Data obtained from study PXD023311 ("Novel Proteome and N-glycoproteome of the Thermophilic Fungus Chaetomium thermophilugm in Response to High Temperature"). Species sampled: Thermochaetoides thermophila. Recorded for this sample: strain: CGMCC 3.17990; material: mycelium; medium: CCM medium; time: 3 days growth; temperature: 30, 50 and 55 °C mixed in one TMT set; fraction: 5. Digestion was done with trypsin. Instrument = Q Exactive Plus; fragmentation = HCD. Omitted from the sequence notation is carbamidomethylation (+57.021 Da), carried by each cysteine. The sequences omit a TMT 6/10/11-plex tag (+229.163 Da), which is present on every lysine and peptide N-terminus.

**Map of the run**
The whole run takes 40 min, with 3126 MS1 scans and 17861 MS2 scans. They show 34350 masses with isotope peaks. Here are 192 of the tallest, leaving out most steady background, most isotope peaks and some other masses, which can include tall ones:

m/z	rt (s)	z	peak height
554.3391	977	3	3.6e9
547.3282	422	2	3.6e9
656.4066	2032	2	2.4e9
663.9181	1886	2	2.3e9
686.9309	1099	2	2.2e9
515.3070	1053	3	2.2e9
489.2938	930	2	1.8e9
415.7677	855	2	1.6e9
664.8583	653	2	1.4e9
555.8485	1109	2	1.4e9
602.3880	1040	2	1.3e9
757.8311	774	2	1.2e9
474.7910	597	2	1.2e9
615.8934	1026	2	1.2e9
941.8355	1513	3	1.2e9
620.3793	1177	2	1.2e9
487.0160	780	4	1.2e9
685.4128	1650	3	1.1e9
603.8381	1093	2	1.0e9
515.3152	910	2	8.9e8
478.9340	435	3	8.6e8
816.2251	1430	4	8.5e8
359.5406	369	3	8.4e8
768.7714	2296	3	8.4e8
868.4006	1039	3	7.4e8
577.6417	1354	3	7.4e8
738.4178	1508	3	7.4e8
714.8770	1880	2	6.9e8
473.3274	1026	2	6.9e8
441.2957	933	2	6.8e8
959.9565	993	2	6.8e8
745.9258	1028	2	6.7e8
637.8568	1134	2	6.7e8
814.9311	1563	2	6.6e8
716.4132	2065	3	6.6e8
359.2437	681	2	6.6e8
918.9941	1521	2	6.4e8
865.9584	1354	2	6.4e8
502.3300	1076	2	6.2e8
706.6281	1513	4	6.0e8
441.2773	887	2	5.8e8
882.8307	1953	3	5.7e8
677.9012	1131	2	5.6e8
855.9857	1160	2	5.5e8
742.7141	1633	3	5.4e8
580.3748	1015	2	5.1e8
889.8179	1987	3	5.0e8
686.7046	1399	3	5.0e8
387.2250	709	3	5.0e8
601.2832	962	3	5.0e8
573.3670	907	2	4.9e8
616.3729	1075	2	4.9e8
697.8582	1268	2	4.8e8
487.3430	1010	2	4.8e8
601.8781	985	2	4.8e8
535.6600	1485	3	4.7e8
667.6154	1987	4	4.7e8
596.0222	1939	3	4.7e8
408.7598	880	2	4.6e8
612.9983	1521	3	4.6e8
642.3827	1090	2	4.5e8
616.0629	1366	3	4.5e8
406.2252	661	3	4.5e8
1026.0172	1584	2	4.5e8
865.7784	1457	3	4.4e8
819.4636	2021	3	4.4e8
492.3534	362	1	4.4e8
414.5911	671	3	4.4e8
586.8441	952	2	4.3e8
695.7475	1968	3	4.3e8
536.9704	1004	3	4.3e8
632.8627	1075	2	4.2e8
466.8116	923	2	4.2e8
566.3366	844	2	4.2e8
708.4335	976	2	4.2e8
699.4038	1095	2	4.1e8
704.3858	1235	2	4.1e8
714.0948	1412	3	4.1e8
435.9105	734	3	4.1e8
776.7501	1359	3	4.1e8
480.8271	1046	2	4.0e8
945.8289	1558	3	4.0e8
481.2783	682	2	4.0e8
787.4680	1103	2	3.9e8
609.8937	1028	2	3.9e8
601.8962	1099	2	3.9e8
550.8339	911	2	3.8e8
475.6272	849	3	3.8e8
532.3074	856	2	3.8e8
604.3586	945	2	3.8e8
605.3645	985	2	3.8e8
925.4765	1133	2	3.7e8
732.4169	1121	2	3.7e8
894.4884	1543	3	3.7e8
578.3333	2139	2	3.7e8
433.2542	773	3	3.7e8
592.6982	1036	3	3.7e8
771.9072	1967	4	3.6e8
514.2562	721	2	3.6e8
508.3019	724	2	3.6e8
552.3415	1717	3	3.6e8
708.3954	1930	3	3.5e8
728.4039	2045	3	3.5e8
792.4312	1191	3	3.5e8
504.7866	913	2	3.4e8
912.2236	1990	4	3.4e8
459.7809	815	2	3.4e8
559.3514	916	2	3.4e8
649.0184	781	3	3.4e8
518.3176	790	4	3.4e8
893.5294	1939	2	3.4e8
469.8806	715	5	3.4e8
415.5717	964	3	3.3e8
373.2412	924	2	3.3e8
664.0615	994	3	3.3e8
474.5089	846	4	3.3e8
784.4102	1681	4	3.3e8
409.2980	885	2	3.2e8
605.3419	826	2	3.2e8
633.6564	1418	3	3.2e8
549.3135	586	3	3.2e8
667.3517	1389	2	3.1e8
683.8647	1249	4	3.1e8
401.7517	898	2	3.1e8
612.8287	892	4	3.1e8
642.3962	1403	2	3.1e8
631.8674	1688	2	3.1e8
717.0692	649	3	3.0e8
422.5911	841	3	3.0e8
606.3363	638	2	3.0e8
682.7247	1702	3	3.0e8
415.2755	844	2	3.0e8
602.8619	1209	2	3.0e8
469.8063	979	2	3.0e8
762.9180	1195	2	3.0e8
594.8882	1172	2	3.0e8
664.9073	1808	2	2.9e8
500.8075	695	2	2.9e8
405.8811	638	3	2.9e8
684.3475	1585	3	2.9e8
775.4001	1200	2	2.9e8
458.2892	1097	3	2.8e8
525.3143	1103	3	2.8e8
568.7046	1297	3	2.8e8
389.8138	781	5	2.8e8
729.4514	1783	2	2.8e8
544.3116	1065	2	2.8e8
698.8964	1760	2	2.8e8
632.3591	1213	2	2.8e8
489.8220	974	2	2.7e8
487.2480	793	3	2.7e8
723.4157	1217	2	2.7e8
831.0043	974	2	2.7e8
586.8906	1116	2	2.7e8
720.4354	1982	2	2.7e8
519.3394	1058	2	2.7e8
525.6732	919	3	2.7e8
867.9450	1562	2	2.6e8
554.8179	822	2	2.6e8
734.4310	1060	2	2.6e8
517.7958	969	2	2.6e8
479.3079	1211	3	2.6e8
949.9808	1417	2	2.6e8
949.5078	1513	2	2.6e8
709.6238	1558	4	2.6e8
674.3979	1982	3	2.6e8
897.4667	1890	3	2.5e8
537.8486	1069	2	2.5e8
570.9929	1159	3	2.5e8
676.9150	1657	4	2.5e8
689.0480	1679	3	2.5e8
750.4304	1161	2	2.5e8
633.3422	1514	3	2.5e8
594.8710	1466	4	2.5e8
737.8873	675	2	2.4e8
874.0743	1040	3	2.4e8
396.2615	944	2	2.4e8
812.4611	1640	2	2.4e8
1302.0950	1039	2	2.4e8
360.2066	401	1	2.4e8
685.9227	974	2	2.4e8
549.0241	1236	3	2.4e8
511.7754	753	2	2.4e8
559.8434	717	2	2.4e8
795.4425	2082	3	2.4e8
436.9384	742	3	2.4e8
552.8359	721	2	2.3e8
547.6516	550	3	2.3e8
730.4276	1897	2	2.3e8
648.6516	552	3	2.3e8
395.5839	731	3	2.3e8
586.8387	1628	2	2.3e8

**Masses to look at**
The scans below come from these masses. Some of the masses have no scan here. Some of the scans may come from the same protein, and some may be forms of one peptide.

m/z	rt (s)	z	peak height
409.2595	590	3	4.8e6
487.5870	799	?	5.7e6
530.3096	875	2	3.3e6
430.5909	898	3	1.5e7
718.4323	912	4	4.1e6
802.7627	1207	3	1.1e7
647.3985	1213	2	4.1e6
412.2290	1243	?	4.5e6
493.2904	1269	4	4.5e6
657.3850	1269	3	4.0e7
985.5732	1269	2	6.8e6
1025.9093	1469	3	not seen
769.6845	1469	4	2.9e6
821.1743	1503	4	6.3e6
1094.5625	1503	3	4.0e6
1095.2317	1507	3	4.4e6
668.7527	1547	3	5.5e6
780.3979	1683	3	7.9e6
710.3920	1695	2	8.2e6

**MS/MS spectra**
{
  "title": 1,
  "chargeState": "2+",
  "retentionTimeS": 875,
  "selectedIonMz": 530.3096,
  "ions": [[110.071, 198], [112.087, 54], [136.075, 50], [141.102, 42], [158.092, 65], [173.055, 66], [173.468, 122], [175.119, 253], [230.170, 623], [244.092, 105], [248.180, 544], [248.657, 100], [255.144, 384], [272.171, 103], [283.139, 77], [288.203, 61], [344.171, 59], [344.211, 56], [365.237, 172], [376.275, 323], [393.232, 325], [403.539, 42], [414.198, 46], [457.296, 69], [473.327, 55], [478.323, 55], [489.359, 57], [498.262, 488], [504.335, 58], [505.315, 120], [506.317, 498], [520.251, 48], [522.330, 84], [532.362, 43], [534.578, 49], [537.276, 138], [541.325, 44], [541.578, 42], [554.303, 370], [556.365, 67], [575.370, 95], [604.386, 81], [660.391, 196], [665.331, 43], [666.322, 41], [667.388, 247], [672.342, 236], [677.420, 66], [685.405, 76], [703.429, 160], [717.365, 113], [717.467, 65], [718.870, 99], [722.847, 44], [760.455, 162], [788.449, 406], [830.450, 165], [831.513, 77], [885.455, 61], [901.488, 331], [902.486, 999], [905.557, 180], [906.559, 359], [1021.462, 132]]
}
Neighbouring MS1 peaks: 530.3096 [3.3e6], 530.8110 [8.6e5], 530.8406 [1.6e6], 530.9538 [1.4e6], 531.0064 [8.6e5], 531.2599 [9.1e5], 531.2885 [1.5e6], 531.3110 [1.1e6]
Possible sequences: {"YLPGQPR": 0.95}
Protein: Uncharacterized protein (CTHT_0003870, G0RZR2, Chaetomium thermophilum)
Fragment annotation: {"immonium R-17": 112.09, "immonium Y": 136.08, "y1-17": 158.09, "y1": 175.12, "cleaved tag": 230.17, "y2-17": 255.14, "y2": 272.17, "internal PGQ": 283.14, "a1": 365.24, "b1": 393.23, "a2": 478.32, "b2": 506.32, "y5-17": 537.28, "y5": 554.30, "a3": 575.37, "b4": 660.39, "y6": 667.39, "a5": 760.46, "b5": 788.45}

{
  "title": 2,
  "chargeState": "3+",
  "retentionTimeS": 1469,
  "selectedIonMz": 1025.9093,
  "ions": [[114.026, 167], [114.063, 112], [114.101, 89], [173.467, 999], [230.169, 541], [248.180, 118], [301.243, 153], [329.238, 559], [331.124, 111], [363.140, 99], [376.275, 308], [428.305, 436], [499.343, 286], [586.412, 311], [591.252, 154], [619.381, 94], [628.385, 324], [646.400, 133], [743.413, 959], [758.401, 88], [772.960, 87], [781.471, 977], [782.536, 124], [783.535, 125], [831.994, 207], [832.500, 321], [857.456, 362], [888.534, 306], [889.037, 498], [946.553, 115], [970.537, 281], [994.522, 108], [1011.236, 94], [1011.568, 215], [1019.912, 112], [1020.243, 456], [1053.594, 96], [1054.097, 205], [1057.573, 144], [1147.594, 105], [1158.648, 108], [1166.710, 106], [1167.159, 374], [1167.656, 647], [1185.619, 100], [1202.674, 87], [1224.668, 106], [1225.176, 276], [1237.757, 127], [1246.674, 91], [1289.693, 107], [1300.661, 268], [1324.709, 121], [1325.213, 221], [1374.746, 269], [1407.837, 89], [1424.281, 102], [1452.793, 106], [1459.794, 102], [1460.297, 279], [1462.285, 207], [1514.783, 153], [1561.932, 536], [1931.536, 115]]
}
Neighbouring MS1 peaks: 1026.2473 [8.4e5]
Possible sequences: {"VVAEN[+0.9840]NLSQDLTPGGIAGGGGRPVPIK": 0.99}
Protein: Protein phosphatase PP2A regulatory subunit B (CTHT_0010180, G0S0I9, Chaetomium thermophilum)
Fragment annotation: {"cleaved tag": 230.17, "a1": 301.24, "b1": 329.24, "internal SQD": 331.12, "y1": 376.28, "b2": 428.31, "b3": 499.34, "y3": 586.41, "y11^2": 619.38, "b4": 628.39, "b5": 743.41, "y15-17^2": 772.96, "y15^2": 781.47, "y5": 782.54, "y5 iso1": 783.54, "y16^2": 831.99, "y16^2 iso1": 832.50, "b6": 857.46, "y17^2": 888.53, "y17^2 iso1": 889.04, "b7": 970.54, "precursor-18^3": 1019.91, "precursor-17^3": 1020.24, "y20^2": 1053.59, "y20^2 iso1": 1054.10, "b8": 1057.57, "b22^2": 1147.59, "y22-17^2": 1158.65, "y10": 1166.71, "y22^2": 1167.16, "y22^2 iso1": 1167.66, "b9": 1185.62, "y23^2": 1224.67, "y23^2 iso1": 1225.18, "y11": 1237.76, "b10": 1300.66, "y25^2": 1324.71, "y25^2 iso1": 1325.21, "b12": 1514.78, "y15": 1561.93}

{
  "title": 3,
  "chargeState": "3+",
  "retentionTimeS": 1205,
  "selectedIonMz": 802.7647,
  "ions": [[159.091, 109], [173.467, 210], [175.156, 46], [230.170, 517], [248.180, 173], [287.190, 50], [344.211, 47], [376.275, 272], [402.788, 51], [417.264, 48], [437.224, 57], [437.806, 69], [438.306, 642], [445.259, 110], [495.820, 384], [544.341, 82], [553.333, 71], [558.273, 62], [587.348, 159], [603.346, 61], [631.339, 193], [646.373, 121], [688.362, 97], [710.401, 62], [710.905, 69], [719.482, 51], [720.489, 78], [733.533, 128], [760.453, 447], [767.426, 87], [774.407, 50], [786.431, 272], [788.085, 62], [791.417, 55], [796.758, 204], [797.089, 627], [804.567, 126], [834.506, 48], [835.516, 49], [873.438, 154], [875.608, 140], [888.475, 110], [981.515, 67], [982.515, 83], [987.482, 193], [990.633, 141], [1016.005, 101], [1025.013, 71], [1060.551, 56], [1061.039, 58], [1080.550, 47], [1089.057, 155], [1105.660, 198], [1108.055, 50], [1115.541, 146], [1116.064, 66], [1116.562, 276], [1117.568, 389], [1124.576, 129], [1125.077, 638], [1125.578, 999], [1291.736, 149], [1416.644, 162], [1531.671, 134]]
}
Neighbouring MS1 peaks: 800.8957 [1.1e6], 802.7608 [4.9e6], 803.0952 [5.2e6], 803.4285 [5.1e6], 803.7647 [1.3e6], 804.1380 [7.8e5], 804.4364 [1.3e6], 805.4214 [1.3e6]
Possible sequences: {"GGTWGNANQWDDAAKK": 0.99}
Protein: N-acetylmuramoyl-L-alanine amidase (CTHT_0004320, G0RZV3, Chaetomium thermophilum)
Fragment annotation: {"immonium W": 159.09, "cleaved tag": 230.17, "b1": 287.19, "b2": 344.21, "y1": 376.28, "y3^2": 402.79, "a3": 417.26, "y4^2": 438.31, "b3": 445.26, "y5^2": 495.82, "y6^2": 553.33, "a4": 603.35, "b4": 631.34, "y7^2": 646.37, "b5": 688.36, "y8^2": 710.40, "y8^2 iso1": 710.91, "y2": 733.53, "y9^2": 767.43, "precursor-18^3": 796.76, "precursor-17^3": 797.09, "y3": 804.57, "b7": 873.44, "y4": 875.61, "y12^2": 888.48, "y13^2": 981.52, "b8": 987.48, "y5": 990.63, "b15^2": 1016.01, "y15^2": 1060.55, "y6": 1105.66, "b9": 1115.54, "y7": 1291.74, "b11": 1416.64, "b12": 1531.67}

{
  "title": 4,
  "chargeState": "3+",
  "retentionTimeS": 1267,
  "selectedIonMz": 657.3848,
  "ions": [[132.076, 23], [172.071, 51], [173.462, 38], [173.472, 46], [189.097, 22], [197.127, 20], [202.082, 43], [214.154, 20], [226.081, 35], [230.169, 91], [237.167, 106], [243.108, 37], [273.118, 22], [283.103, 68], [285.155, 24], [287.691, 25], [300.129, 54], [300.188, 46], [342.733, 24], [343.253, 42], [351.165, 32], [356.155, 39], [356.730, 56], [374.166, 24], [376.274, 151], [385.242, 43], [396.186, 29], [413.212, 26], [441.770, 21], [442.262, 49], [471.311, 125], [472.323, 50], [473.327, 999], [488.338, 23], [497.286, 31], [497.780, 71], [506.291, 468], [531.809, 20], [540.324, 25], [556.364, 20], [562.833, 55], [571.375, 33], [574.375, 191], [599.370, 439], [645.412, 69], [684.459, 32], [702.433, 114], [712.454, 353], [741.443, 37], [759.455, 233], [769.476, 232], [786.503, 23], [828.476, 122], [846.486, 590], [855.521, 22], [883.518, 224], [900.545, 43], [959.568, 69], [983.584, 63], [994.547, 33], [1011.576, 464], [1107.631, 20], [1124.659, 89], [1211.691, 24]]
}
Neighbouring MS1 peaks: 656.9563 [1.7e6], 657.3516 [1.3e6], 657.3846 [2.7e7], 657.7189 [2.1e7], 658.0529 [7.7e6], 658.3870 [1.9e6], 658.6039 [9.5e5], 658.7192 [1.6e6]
Possible sequences: {"LQQIGNQISGGATPK": 0.99}
Protein: acetyl-CoA C-acyltransferase (CTHT_0042470, G0SAJ1, Chaetomium thermophilum)
Fragment annotation: {"internal GN": 172.07, "internal SGG": 202.08, "cleaved tag": 230.17, "y2^2": 237.17, "internal NQ": 243.11, "internal SGGA": 273.12, "internal IGN": 285.16, "y3^2": 287.69, "internal GNQ": 300.13, "b1": 343.25, "y1": 376.27, "internal QIGN": 413.21, "b2": 471.31, "y2": 473.33, "y3-18": 556.36, "a3": 571.38, "y3": 574.38, "b3": 599.37, "y4": 645.41, "a4": 684.46, "y5": 702.43, "b4": 712.45, "y6-18": 741.44, "y6": 759.46, "b5": 769.48, "y7-18": 828.48, "y7": 846.49, "a6": 855.52, "b6": 883.52, "y8": 959.57, "a7": 983.58, "b7-17": 994.55, "b7": 1011.58, "b8-17": 1107.63, "b8": 1124.66, "b9": 1211.69}

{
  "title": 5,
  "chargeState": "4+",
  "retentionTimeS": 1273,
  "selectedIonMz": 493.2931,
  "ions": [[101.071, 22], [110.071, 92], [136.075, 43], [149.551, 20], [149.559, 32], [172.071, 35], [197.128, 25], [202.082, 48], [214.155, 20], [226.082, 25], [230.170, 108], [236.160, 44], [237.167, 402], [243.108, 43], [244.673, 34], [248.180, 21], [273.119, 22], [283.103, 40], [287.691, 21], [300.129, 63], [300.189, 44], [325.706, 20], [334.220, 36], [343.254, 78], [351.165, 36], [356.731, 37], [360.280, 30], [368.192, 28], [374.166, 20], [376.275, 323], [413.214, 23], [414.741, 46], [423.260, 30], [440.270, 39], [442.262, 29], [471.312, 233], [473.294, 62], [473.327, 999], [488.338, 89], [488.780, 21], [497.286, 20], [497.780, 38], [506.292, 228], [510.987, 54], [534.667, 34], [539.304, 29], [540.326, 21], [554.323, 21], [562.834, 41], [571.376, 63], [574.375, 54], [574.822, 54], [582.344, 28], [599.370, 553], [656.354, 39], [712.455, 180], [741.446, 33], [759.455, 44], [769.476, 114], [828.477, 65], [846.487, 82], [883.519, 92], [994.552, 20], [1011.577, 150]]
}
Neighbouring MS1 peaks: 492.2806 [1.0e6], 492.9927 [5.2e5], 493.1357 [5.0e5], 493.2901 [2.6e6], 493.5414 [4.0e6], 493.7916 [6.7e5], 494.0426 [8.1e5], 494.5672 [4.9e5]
Same neutral mass as scan 4, in a different charge state and at about the same time. Shared peaks include scan 4's b7, y1, y2, y2^2, y3, y3^2, y6 and y7.
Possible sequences: {"LQQIGNQISGGATPK": 0.90}
Protein: acetyl-CoA C-acyltransferase (CTHT_0042470, G0SAJ1, Chaetomium thermophilum)
Fragment annotation: {"immonium Q": 101.07, "internal GN": 172.07, "internal SGG": 202.08, "cleaved tag": 230.17, "y2^2": 237.17, "internal NQ": 243.11, "internal SGGA": 273.12, "y3^2": 287.69, "internal GNQ": 300.13, "b1": 343.25, "y1": 376.28, "internal QIGN": 413.21, "y7-18^2": 414.74, "b2": 471.31, "y2": 473.33, "a3": 571.38, "y3": 574.38, "b3-17": 582.34, "b3": 599.37, "b4": 712.46, "y6-18": 741.45, "y6": 759.46, "b5": 769.48, "y7-18": 828.48, "y7": 846.49, "b6": 883.52, "b7-17": 994.55, "b7": 1011.58}

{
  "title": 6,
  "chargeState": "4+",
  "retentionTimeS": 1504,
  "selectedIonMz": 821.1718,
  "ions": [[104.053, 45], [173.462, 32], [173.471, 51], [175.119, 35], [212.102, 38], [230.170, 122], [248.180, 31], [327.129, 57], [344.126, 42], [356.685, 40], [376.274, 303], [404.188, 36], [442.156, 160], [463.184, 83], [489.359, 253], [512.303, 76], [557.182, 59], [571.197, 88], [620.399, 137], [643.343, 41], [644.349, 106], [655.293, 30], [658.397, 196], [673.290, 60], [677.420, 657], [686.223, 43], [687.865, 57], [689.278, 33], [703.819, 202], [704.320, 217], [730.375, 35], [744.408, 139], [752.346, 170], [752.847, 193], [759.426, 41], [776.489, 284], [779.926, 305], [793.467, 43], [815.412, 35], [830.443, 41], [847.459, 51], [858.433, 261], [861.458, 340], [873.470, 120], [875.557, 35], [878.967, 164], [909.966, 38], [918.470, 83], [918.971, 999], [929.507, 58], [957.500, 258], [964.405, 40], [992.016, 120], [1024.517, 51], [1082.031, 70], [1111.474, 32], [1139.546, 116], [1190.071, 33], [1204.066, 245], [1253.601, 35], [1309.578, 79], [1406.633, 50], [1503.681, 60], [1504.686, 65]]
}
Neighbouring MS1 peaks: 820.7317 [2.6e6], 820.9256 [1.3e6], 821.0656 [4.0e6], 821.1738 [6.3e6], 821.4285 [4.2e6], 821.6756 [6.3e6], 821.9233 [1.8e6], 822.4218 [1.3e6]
Possible sequences: {"EQQAEKDSLAYDPNDDEVVGMIK": 0.99}
Protein: Nifu-like protein (CTHT_0002160, G0RZ94, Chaetomium thermophilum)
Fragment annotation: {"immonium M": 104.05, "internal PN": 212.10, "cleaved tag": 230.17, "internal DPN": 327.13, "y1": 376.27, "internal DPND": 442.16, "y2": 489.36, "internal PNDDE": 571.20, "y3": 620.40, "b7^2": 644.35, "y4": 677.42, "b8^2": 687.87, "b9^2": 744.41, "y5": 776.49, "b10^2": 779.93, "b5": 815.41, "b11^2": 861.46, "y6": 875.56, "b12-18^2": 909.97, "b12^2": 918.97, "b14^2": 1024.52, "b15^2": 1082.03, "b16^2": 1139.55, "b17^2": 1204.07, "b18^2": 1253.60}
Likely co-fragmented peptide: APNMSQVPPPTFGSFPGDNDR [z=3] - y1 175.12, y3 404.19, b3 512.30, b4 643.34, y6 673.29, b5 730.38, b6 858.43, b7 957.50, y9 964.41, y10 1111.47, y12 1309.58, y13 1406.63, y14 1503.68

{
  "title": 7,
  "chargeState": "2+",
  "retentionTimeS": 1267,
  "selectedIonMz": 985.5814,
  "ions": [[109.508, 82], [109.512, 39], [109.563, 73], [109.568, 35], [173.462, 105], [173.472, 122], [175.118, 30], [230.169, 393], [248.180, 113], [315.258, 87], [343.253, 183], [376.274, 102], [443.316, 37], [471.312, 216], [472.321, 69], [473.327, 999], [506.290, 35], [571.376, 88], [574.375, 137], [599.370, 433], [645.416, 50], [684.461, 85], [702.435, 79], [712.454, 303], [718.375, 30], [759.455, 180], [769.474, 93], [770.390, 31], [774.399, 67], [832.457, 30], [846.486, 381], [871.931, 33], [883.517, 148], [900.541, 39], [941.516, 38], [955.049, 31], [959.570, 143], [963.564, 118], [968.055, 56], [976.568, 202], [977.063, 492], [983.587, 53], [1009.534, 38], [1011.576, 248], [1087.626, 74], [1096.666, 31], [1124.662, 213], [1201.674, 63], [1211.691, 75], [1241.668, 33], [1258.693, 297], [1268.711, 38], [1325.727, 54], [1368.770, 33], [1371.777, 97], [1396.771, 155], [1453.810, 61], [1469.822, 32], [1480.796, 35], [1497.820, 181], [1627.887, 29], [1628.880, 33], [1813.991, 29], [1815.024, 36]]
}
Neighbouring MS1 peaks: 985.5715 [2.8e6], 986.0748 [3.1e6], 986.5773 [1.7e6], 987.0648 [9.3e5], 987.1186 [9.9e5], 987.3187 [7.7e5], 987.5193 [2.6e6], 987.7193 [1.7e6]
The same neutral mass as scan 5, in a different charge state and at about the same time. Shared peaks include scan 5's b5, b6, b7, y1, y2, y3, y6 and y7.
Possible sequences: {"LQQIGNQISGGATPK": 0.90}
Protein: acetyl-CoA C-acyltransferase (CTHT_0042470, G0SAJ1, Chaetomium thermophilum)
Fragment annotation: {"cleaved tag": 230.17, "a1": 315.26, "b1": 343.25, "y1": 376.27, "a2": 443.32, "b2": 471.31, "y2": 473.33, "a3": 571.38, "y3": 574.38, "b3": 599.37, "y4": 645.42, "a4": 684.46, "y5": 702.44, "b4": 712.45, "y6": 759.46, "b5": 769.47, "y7": 846.49, "b6": 883.52, "y8": 959.57, "precursor-18^2": 976.57, "precursor-17^2": 977.06, "a7": 983.59, "b7": 1011.58, "y9": 1087.63, "a8": 1096.67, "b8": 1124.66, "y10": 1201.67, "b9": 1211.69, "y11-17": 1241.67, "y11": 1258.69, "b10": 1268.71, "b11": 1325.73, "a12": 1368.77, "y12": 1371.78, "b12": 1396.77, "a13": 1469.82, "b13-17": 1480.80, "b13": 1497.82, "y14": 1627.89, "y14 iso1": 1628.88}

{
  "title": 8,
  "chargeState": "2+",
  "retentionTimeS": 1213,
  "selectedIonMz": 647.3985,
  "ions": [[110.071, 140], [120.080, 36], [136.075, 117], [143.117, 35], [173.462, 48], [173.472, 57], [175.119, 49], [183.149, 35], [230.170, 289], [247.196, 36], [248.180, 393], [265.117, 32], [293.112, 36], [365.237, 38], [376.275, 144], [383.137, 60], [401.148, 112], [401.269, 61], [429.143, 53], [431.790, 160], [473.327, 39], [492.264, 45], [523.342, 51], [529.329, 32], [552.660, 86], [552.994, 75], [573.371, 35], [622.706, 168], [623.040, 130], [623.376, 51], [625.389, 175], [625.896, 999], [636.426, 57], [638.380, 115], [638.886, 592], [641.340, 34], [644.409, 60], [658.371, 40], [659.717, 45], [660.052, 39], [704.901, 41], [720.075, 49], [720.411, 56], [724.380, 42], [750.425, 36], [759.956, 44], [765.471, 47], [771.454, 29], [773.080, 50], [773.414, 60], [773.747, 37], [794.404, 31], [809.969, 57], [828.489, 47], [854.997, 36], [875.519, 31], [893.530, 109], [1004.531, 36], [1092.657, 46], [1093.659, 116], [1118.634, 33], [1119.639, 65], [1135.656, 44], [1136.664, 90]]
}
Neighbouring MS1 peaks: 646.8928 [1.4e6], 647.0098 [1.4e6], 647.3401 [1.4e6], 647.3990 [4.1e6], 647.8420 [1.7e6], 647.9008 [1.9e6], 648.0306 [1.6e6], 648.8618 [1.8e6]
Possible sequences: {"DLAEIFK": 0.85, "another sequence or form": 0.15}
Protein: Putative ER transporter 6TM N-terminal domain-containing protein (CTHT_0071760, G0SFQ8, Chaetomium thermophilum)
Fragment annotation: {"immonium F": 120.08, "cleaved tag": 230.17, "y1": 376.28, "y2": 523.34, "b3": 529.33, "y3": 636.43, "precursor-18^2": 638.38, "precursor-17^2": 638.89, "b4": 658.37, "y4": 765.47, "b5": 771.45}

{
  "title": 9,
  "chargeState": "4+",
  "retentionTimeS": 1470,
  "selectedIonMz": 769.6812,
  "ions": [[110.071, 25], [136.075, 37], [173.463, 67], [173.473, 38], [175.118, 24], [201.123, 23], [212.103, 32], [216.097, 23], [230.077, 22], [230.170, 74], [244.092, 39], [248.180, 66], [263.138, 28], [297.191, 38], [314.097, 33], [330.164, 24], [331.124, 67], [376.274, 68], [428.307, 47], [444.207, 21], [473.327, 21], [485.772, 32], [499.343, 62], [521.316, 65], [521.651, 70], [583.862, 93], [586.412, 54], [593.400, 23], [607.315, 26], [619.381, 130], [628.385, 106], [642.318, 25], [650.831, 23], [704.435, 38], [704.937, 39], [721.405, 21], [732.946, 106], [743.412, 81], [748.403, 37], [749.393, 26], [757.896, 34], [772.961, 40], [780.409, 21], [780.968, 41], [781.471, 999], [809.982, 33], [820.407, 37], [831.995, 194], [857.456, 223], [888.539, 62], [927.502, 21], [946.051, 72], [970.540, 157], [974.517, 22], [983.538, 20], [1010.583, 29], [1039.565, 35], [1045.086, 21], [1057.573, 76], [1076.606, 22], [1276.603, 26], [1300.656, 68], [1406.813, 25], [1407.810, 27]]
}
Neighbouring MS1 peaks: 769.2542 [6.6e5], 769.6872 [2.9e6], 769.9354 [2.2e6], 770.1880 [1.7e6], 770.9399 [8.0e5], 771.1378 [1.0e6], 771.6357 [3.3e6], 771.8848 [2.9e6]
Same neutral mass as scan 2, at another charge and at about the same time. The peaks in common include scan 2's b8, b10, y1, y3, y11^2, y15^2, y16^2 and y17^2.
Possible sequences: {"VVAEN[+0.9840]NLSQDLTPGGIAGGGGRPVPIK": 0.95}
Protein: Protein phosphatase PP2A regulatory subunit B (CTHT_0010180, G0S0I9, Chaetomium thermophilum)
Fragment annotation: {"internal LS": 201.12, "internal PGG": 212.10, "internal SQ": 216.10, "internal N[+0.9840]N": 230.08, "cleaved tag": 230.17, "internal QD": 244.09, "internal DLT": 330.16, "internal SQD": 331.12, "y1": 376.27, "b2": 428.31, "internal LSQD": 444.21, "b3": 499.34, "y15^3": 521.32, "y15^3 iso1": 521.65, "y10^2": 583.86, "y3": 586.41, "y11^2": 619.38, "b4": 628.39, "y13^2": 704.44, "y13^2 iso1": 704.94, "y14^2": 732.95, "b5": 743.41, "y15-17^2": 772.96, "y15^2": 781.47, "y16^2": 832.00, "b6": 857.46, "y17^2": 888.54, "y18^2": 946.05, "b7": 970.54, "b8-18": 1039.57, "y20-17^2": 1045.09, "b8": 1057.57, "b10": 1300.66}

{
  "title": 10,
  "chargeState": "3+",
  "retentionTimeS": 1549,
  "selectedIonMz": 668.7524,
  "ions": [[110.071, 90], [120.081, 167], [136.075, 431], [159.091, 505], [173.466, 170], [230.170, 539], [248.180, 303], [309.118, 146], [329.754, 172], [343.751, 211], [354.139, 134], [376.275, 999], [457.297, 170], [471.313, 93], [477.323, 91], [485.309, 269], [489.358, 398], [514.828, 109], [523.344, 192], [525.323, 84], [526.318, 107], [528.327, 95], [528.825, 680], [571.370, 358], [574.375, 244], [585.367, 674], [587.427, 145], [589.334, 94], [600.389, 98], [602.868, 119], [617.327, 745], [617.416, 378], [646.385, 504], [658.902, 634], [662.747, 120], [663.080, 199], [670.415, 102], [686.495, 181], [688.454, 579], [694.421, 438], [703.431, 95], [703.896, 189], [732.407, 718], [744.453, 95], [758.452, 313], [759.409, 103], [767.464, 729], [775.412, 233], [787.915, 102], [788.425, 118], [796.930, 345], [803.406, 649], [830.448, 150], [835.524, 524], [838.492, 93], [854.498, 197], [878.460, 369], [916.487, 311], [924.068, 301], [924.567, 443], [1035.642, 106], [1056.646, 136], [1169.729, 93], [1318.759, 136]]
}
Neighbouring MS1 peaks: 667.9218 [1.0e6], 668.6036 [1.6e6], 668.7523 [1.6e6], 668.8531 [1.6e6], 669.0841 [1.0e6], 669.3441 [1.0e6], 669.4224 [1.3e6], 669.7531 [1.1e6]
Possible sequences: {"KVPGESIFAQIK": 0.99}
Protein: NAD-dependent histone deacetylase-like protein (CTHT_0042890, G0SAN3, Chaetomium thermophilum)
Fragment annotation: {"immonium F": 120.08, "cleaved tag": 230.17, "b2^2": 343.75, "y1": 376.28, "b5^2": 485.31, "y2": 489.36, "b6^2": 528.83, "b7^2": 585.37, "b1": 587.43, "y3-17": 600.39, "y3": 617.42, "b8^2": 658.90, "precursor-18^3": 662.75, "precursor-17^3": 663.08, "b2": 686.50, "y4": 688.45, "b9^2": 694.42, "b10^2": 758.45, "y5": 835.52, "y7": 1035.64, "b6": 1056.65, "b7": 1169.73, "y10": 1318.76}

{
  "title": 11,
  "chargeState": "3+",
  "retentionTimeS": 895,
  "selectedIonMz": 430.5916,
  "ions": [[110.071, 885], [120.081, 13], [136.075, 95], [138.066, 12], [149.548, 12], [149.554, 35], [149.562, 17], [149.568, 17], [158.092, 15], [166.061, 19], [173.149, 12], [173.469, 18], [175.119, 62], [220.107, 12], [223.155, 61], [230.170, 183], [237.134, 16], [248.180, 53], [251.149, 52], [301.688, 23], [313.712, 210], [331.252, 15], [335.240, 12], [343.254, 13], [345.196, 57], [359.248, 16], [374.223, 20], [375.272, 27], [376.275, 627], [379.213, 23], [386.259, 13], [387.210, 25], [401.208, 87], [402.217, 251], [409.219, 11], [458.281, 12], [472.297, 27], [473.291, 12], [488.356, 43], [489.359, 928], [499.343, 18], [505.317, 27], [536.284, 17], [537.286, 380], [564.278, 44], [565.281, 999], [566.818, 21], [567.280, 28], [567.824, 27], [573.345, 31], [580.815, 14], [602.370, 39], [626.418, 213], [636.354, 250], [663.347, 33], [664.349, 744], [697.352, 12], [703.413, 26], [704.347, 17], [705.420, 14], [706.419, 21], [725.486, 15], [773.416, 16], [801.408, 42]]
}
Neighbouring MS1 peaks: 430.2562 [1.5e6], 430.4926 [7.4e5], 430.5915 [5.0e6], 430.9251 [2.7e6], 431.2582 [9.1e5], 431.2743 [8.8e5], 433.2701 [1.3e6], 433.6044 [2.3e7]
Possible sequences: {"DGYVHLK": 0.99}
Protein: Nifu-like protein (CTHT_0002160, G0RZ94, Chaetomium thermophilum)
Fragment annotation: {"immonium H": 110.07, "immonium Y": 136.08, "internal HL-28": 223.16, "cleaved tag": 230.17, "internal VH": 237.13, "internal HL": 251.15, "y3^2": 313.71, "b1": 345.20, "y1-17": 359.25, "a2": 374.22, "y1": 376.28, "b5^2": 401.21, "b2": 402.22, "y6^2": 473.29, "y2": 489.36, "a3": 537.29, "b3": 565.28, "y3": 626.42, "a4": 636.35, "b4": 664.35, "y4": 725.49, "a5": 773.42, "b5": 801.41}

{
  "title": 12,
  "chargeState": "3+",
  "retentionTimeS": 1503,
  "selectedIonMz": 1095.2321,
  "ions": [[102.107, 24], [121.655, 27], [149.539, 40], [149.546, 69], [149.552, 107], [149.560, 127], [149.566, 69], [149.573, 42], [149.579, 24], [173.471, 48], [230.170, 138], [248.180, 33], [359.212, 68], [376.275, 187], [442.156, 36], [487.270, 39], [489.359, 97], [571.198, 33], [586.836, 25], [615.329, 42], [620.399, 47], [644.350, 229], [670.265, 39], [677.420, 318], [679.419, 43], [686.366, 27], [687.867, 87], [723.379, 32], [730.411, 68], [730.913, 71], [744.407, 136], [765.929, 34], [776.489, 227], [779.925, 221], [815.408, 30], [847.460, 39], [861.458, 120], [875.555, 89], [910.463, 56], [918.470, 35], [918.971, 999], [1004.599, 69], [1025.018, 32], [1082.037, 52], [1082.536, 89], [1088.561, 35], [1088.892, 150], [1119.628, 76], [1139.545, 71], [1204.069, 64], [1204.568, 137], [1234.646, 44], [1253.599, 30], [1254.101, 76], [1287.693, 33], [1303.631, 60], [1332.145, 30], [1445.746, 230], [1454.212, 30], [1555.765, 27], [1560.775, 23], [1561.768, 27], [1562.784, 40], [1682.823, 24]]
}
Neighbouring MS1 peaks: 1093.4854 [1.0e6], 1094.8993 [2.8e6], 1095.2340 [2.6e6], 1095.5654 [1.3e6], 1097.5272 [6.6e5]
Possible sequences: {"EQQAEKDSLAYDPNDDEVVGMIK selected as M+2": 0.99}
Protein: Nifu-like protein (CTHT_0002160, G0RZ94, Chaetomium thermophilum)
Fragment annotation: {"cleaved tag": 230.17, "b1": 359.21, "y1": 376.28, "internal DPND": 442.16, "b2": 487.27, "y2": 489.36, "internal PNDDE": 571.20, "b6^2": 586.84, "b3": 615.33, "y3": 620.40, "b7^2": 644.35, "internal PNDDEV": 670.27, "y4": 677.42, "b4": 686.37, "b8^2": 687.87, "y11^2": 723.38, "b9^2": 744.41, "y5": 776.49, "b10^2": 779.93, "b5": 815.41, "b11^2": 861.46, "y6": 875.56, "b12-17^2": 910.46, "b12^2": 918.97, "y7": 1004.60, "b15^2": 1082.04, "b15^2 iso1": 1082.54, "precursor-18^3": 1088.56, "precursor-17^3": 1088.89, "y8": 1119.63, "b16^2": 1139.55, "b17^2": 1204.07, "b17^2 iso1": 1204.57, "y9": 1234.65, "b18^2": 1253.60, "b18^2 iso1": 1254.10, "b7": 1287.69, "y11": 1445.75, "y12": 1560.78, "y12 iso1": 1561.77, "y12 iso2": 1562.78}

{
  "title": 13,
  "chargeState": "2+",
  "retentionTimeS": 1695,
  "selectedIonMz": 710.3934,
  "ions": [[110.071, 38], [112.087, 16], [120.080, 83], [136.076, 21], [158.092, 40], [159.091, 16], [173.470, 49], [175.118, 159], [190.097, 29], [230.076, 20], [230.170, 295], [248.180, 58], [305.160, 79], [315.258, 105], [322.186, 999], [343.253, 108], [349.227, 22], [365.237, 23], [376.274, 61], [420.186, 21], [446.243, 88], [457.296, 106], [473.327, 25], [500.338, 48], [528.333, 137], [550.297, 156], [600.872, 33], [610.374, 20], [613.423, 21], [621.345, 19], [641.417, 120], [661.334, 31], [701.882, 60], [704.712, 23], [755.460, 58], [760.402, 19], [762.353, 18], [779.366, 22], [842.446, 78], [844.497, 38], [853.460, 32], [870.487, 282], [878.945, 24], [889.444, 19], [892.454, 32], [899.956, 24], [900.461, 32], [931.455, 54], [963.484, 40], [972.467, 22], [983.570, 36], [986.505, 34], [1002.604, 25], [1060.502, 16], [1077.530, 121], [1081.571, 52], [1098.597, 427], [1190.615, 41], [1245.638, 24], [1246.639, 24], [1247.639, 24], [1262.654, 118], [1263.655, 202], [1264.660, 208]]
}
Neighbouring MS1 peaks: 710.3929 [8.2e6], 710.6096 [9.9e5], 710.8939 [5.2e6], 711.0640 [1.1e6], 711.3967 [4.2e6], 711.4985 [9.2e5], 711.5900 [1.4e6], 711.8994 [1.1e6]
Possible sequences: {"INALNDLDFR": 0.99}
Protein: Uncharacterized protein (CTHT_0054260, G0SBP0, Chaetomium thermophilum)
Fragment annotation: {"immonium R-17": 112.09, "immonium F": 120.08, "y1-17": 158.09, "y1": 175.12, "internal ND": 230.08, "cleaved tag": 230.17, "y2-17": 305.16, "a1": 315.26, "y2": 322.19, "b1": 343.25, "y3-17": 420.19, "b2": 457.30, "a3": 500.34, "b3": 528.33, "y4": 550.30, "a4": 613.42, "b4": 641.42, "precursor-17^2": 701.88, "b5": 755.46, "y6": 779.37, "b6-17": 853.46, "b6": 870.49, "y7": 892.45, "y8": 963.48, "b7": 983.57, "y9-17": 1060.50, "y9": 1077.53, "b8-17": 1081.57, "b8": 1098.60}

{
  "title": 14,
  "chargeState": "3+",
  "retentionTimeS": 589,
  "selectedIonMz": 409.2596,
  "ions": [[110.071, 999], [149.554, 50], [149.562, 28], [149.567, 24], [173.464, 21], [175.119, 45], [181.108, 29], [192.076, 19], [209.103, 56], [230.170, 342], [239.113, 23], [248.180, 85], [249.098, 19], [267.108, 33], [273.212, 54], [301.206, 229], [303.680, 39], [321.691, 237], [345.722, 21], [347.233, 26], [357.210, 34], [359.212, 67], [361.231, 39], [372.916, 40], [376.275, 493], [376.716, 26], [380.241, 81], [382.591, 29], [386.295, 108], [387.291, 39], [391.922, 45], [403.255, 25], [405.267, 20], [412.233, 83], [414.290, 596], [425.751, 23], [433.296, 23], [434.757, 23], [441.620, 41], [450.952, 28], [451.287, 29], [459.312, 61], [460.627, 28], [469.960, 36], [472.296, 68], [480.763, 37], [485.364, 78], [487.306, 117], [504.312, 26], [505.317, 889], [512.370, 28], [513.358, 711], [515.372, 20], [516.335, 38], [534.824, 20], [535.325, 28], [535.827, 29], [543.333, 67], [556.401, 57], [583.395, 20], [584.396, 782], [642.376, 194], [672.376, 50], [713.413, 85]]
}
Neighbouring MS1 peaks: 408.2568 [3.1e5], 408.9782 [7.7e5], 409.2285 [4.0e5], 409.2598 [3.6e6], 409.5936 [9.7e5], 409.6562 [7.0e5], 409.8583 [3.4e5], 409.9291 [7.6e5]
Possible sequences: {"AIVAHEK": 0.99}
Protein: Uncharacterized protein (CTHT_0054260, G0SBP0, Chaetomium thermophilum)
Fragment annotation: {"immonium H": 110.07, "internal AH-28": 181.11, "internal AH": 209.10, "cleaved tag": 230.17, "internal HE-28": 239.11, "internal HE-18": 249.10, "internal HE": 267.11, "a1": 273.21, "b1": 301.21, "y3^2": 321.69, "y4^2": 357.21, "b5^2": 361.23, "y1": 376.28, "a2": 386.30, "precursor-18^3": 403.26, "b2": 414.29, "b6^2": 425.75, "a3": 485.36, "y2-18": 487.31, "y2": 505.32, "b3": 513.36, "a4": 556.40, "b4": 584.40, "y3": 642.38, "y4": 713.41}

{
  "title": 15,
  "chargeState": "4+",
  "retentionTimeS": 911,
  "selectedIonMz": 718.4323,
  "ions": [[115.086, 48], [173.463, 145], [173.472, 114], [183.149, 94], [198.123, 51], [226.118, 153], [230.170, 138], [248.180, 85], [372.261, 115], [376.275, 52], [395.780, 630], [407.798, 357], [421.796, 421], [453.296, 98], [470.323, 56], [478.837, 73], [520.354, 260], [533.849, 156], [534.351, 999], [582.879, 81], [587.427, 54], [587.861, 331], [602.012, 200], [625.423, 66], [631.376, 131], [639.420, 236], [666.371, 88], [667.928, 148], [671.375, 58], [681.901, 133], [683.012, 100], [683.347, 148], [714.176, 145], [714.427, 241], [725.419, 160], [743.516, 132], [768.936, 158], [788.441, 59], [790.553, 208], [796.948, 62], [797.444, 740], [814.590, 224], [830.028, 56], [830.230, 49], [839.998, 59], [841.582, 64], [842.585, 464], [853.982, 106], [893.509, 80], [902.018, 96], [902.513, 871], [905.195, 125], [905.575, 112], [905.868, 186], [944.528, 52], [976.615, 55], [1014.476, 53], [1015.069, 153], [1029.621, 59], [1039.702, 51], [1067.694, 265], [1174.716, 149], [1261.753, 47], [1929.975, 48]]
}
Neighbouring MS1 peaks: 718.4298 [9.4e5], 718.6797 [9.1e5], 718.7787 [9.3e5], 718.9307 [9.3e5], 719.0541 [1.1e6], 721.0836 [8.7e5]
Possible sequences: {"KVGVPQPIGSSTSPTAN[+0.9840]GKK": 0.99}
Protein: Protein phosphatase PP2A regulatory subunit B (CTHT_0010180, G0S0I9, Chaetomium thermophilum)
Fragment annotation: {"internal PQ-28": 198.12, "internal PQ": 226.12, "cleaved tag": 230.17, "b3^2": 372.26, "y1": 376.28, "y3^2": 395.78, "b4^2": 421.80, "y4^2": 453.30, "b5^2": 470.32, "b6^2": 534.35, "b7^2": 582.88, "b1": 587.43, "y7^2": 587.86, "y14^3": 602.01, "y8^2": 631.38, "b8^2": 639.42, "b9^2": 667.93, "y9^2": 681.90, "precursor-17^4": 714.18, "precursor-17^4 iso1": 714.43, "y10^2": 725.42, "b3": 743.52, "y11^2": 768.94, "y12-18^2": 788.44, "y3": 790.55, "y12^2": 797.44, "a4": 814.59, "b13-18^2": 840.00, "b4": 842.59, "y13^2": 853.98, "y14-18^2": 893.51, "y14^2": 902.51, "y4": 905.58, "y5": 976.62, "y16^2": 1015.07, "a6": 1039.70, "b6": 1067.69, "y7": 1174.72, "y8": 1261.75}

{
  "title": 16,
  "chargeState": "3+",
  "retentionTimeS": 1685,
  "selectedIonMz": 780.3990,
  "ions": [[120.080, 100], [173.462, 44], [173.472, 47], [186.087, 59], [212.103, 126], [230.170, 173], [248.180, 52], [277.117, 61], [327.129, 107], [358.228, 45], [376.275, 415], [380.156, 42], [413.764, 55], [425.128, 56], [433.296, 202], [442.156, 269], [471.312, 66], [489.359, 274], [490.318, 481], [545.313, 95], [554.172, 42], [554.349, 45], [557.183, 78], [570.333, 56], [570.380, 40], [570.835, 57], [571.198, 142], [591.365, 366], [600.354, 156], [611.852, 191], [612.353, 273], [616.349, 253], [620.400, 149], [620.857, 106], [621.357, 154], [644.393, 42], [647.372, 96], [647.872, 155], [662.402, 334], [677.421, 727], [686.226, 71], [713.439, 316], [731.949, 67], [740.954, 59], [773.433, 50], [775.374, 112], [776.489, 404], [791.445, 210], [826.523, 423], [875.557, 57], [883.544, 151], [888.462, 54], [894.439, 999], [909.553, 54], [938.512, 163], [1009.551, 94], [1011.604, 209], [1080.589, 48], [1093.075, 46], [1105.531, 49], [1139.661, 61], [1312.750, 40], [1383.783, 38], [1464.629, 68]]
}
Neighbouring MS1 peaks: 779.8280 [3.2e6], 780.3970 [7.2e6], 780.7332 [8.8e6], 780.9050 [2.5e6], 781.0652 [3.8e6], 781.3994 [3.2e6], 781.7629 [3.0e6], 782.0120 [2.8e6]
Relative to scan 6, the neutral mass is about 942.48 Da lighter. Shared peaks include scan 6's y1, y2, y3, y4, y5 and y6.
Possible sequences: {"DSLAYDPNDDEVVGMIK": 0.99}
Protein: Nifu-like protein (CTHT_0002160, G0RZ94, Chaetomium thermophilum)
Fragment annotation: {"cleaved tag": 230.17, "internal DPN": 327.13, "y1": 376.28, "internal DPND": 442.16, "y2": 489.36, "b3": 545.31, "internal PNDDE": 571.20, "b4": 616.35, "y3": 620.40, "y4": 677.42, "y5": 776.49, "y6": 875.56, "b6": 894.44, "b8": 1105.53, "b11": 1464.63}

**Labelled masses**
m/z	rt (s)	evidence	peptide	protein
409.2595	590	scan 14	AIVAHEK	Uncharacterized protein (G0SBP0)
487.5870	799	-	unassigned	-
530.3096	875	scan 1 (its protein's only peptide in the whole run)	YLPGQPR	Uncharacterized protein (G0RZR2) (rests on one peptide)
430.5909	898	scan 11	DGYVHLK	Nifu-like protein (G0RZ94)
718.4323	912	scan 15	KVGVPQPIGSSTSPTAN[+0.9840]GKK	Protein phosphatase PP2A regulatory subunit B (G0S0I9)
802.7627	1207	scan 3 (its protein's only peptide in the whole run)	GGTWGNANQWDDAAKK	N-acetylmuramoyl-L-alanine amidase (G0RZV3) (rests on one peptide)
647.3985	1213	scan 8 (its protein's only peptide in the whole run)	DLAEIFK	Putative ER transporter 6TM N-terminal domain-containing protein (G0SFQ8) (rests on one peptide)
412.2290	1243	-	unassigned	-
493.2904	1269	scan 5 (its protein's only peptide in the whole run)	LQQIGNQISGGATPK	acetyl-CoA C-acyltransferase (G0SAJ1) (rests on one peptide)
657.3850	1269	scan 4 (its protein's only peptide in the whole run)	LQQIGNQISGGATPK	acetyl-CoA C-acyltransferase (G0SAJ1) (rests on one peptide)
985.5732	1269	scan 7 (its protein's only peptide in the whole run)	LQQIGNQISGGATPK	acetyl-CoA C-acyltransferase (G0SAJ1) (rests on one peptide)
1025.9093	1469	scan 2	VVAEN[+0.9840]NLSQDLTPGGIAGGGGRPVPIK	Protein phosphatase PP2A regulatory subunit B (G0S0I9)
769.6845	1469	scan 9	VVAEN[+0.9840]NLSQDLTPGGIAGGGGRPVPIK	Protein phosphatase PP2A regulatory subunit B (G0S0I9)
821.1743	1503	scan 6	EQQAEKDSLAYDPNDDEVVGMIK	Nifu-like protein (G0RZ94)
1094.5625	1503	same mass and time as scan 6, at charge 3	EQQAEKDSLAYDPNDDEVVGMIK	Nifu-like protein (G0RZ94)
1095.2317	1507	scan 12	EQQAEKDSLAYDPNDDEVVGMIK selected as M+2	Nifu-like protein (G0RZ94)
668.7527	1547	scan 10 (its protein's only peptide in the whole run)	KVPGESIFAQIK	NAD-dependent histone deacetylase-like protein (G0SAN3) (rests on one peptide)
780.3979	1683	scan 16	DSLAYDPNDDEVVGMIK	Nifu-like protein (G0RZ94)
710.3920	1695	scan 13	INALNDLDFR	Uncharacterized protein (G0SBP0)

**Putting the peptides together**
- Scans 2, 9 and 15: 2 peptides of Protein phosphatase PP2A regulatory subunit B (CTHT_0010180, G0S0I9, Chaetomium thermophilum). These scans cover residues 127-153 and 400-419 of its 477 residues.
- Scans 6, 11, 12 and 16: 3 peptides of Nifu-like protein (CTHT_0002160, G0RZ94, Chaetomium thermophilum). These scans cover residues 201-223 and 248-254 of its 326 residues.
- Scans 13 and 14: 2 peptides of Uncharacterized protein (CTHT_0054260, G0SBP0, Chaetomium thermophilum). These scans cover residues 390-399 and 466-472 of its 1922 residues.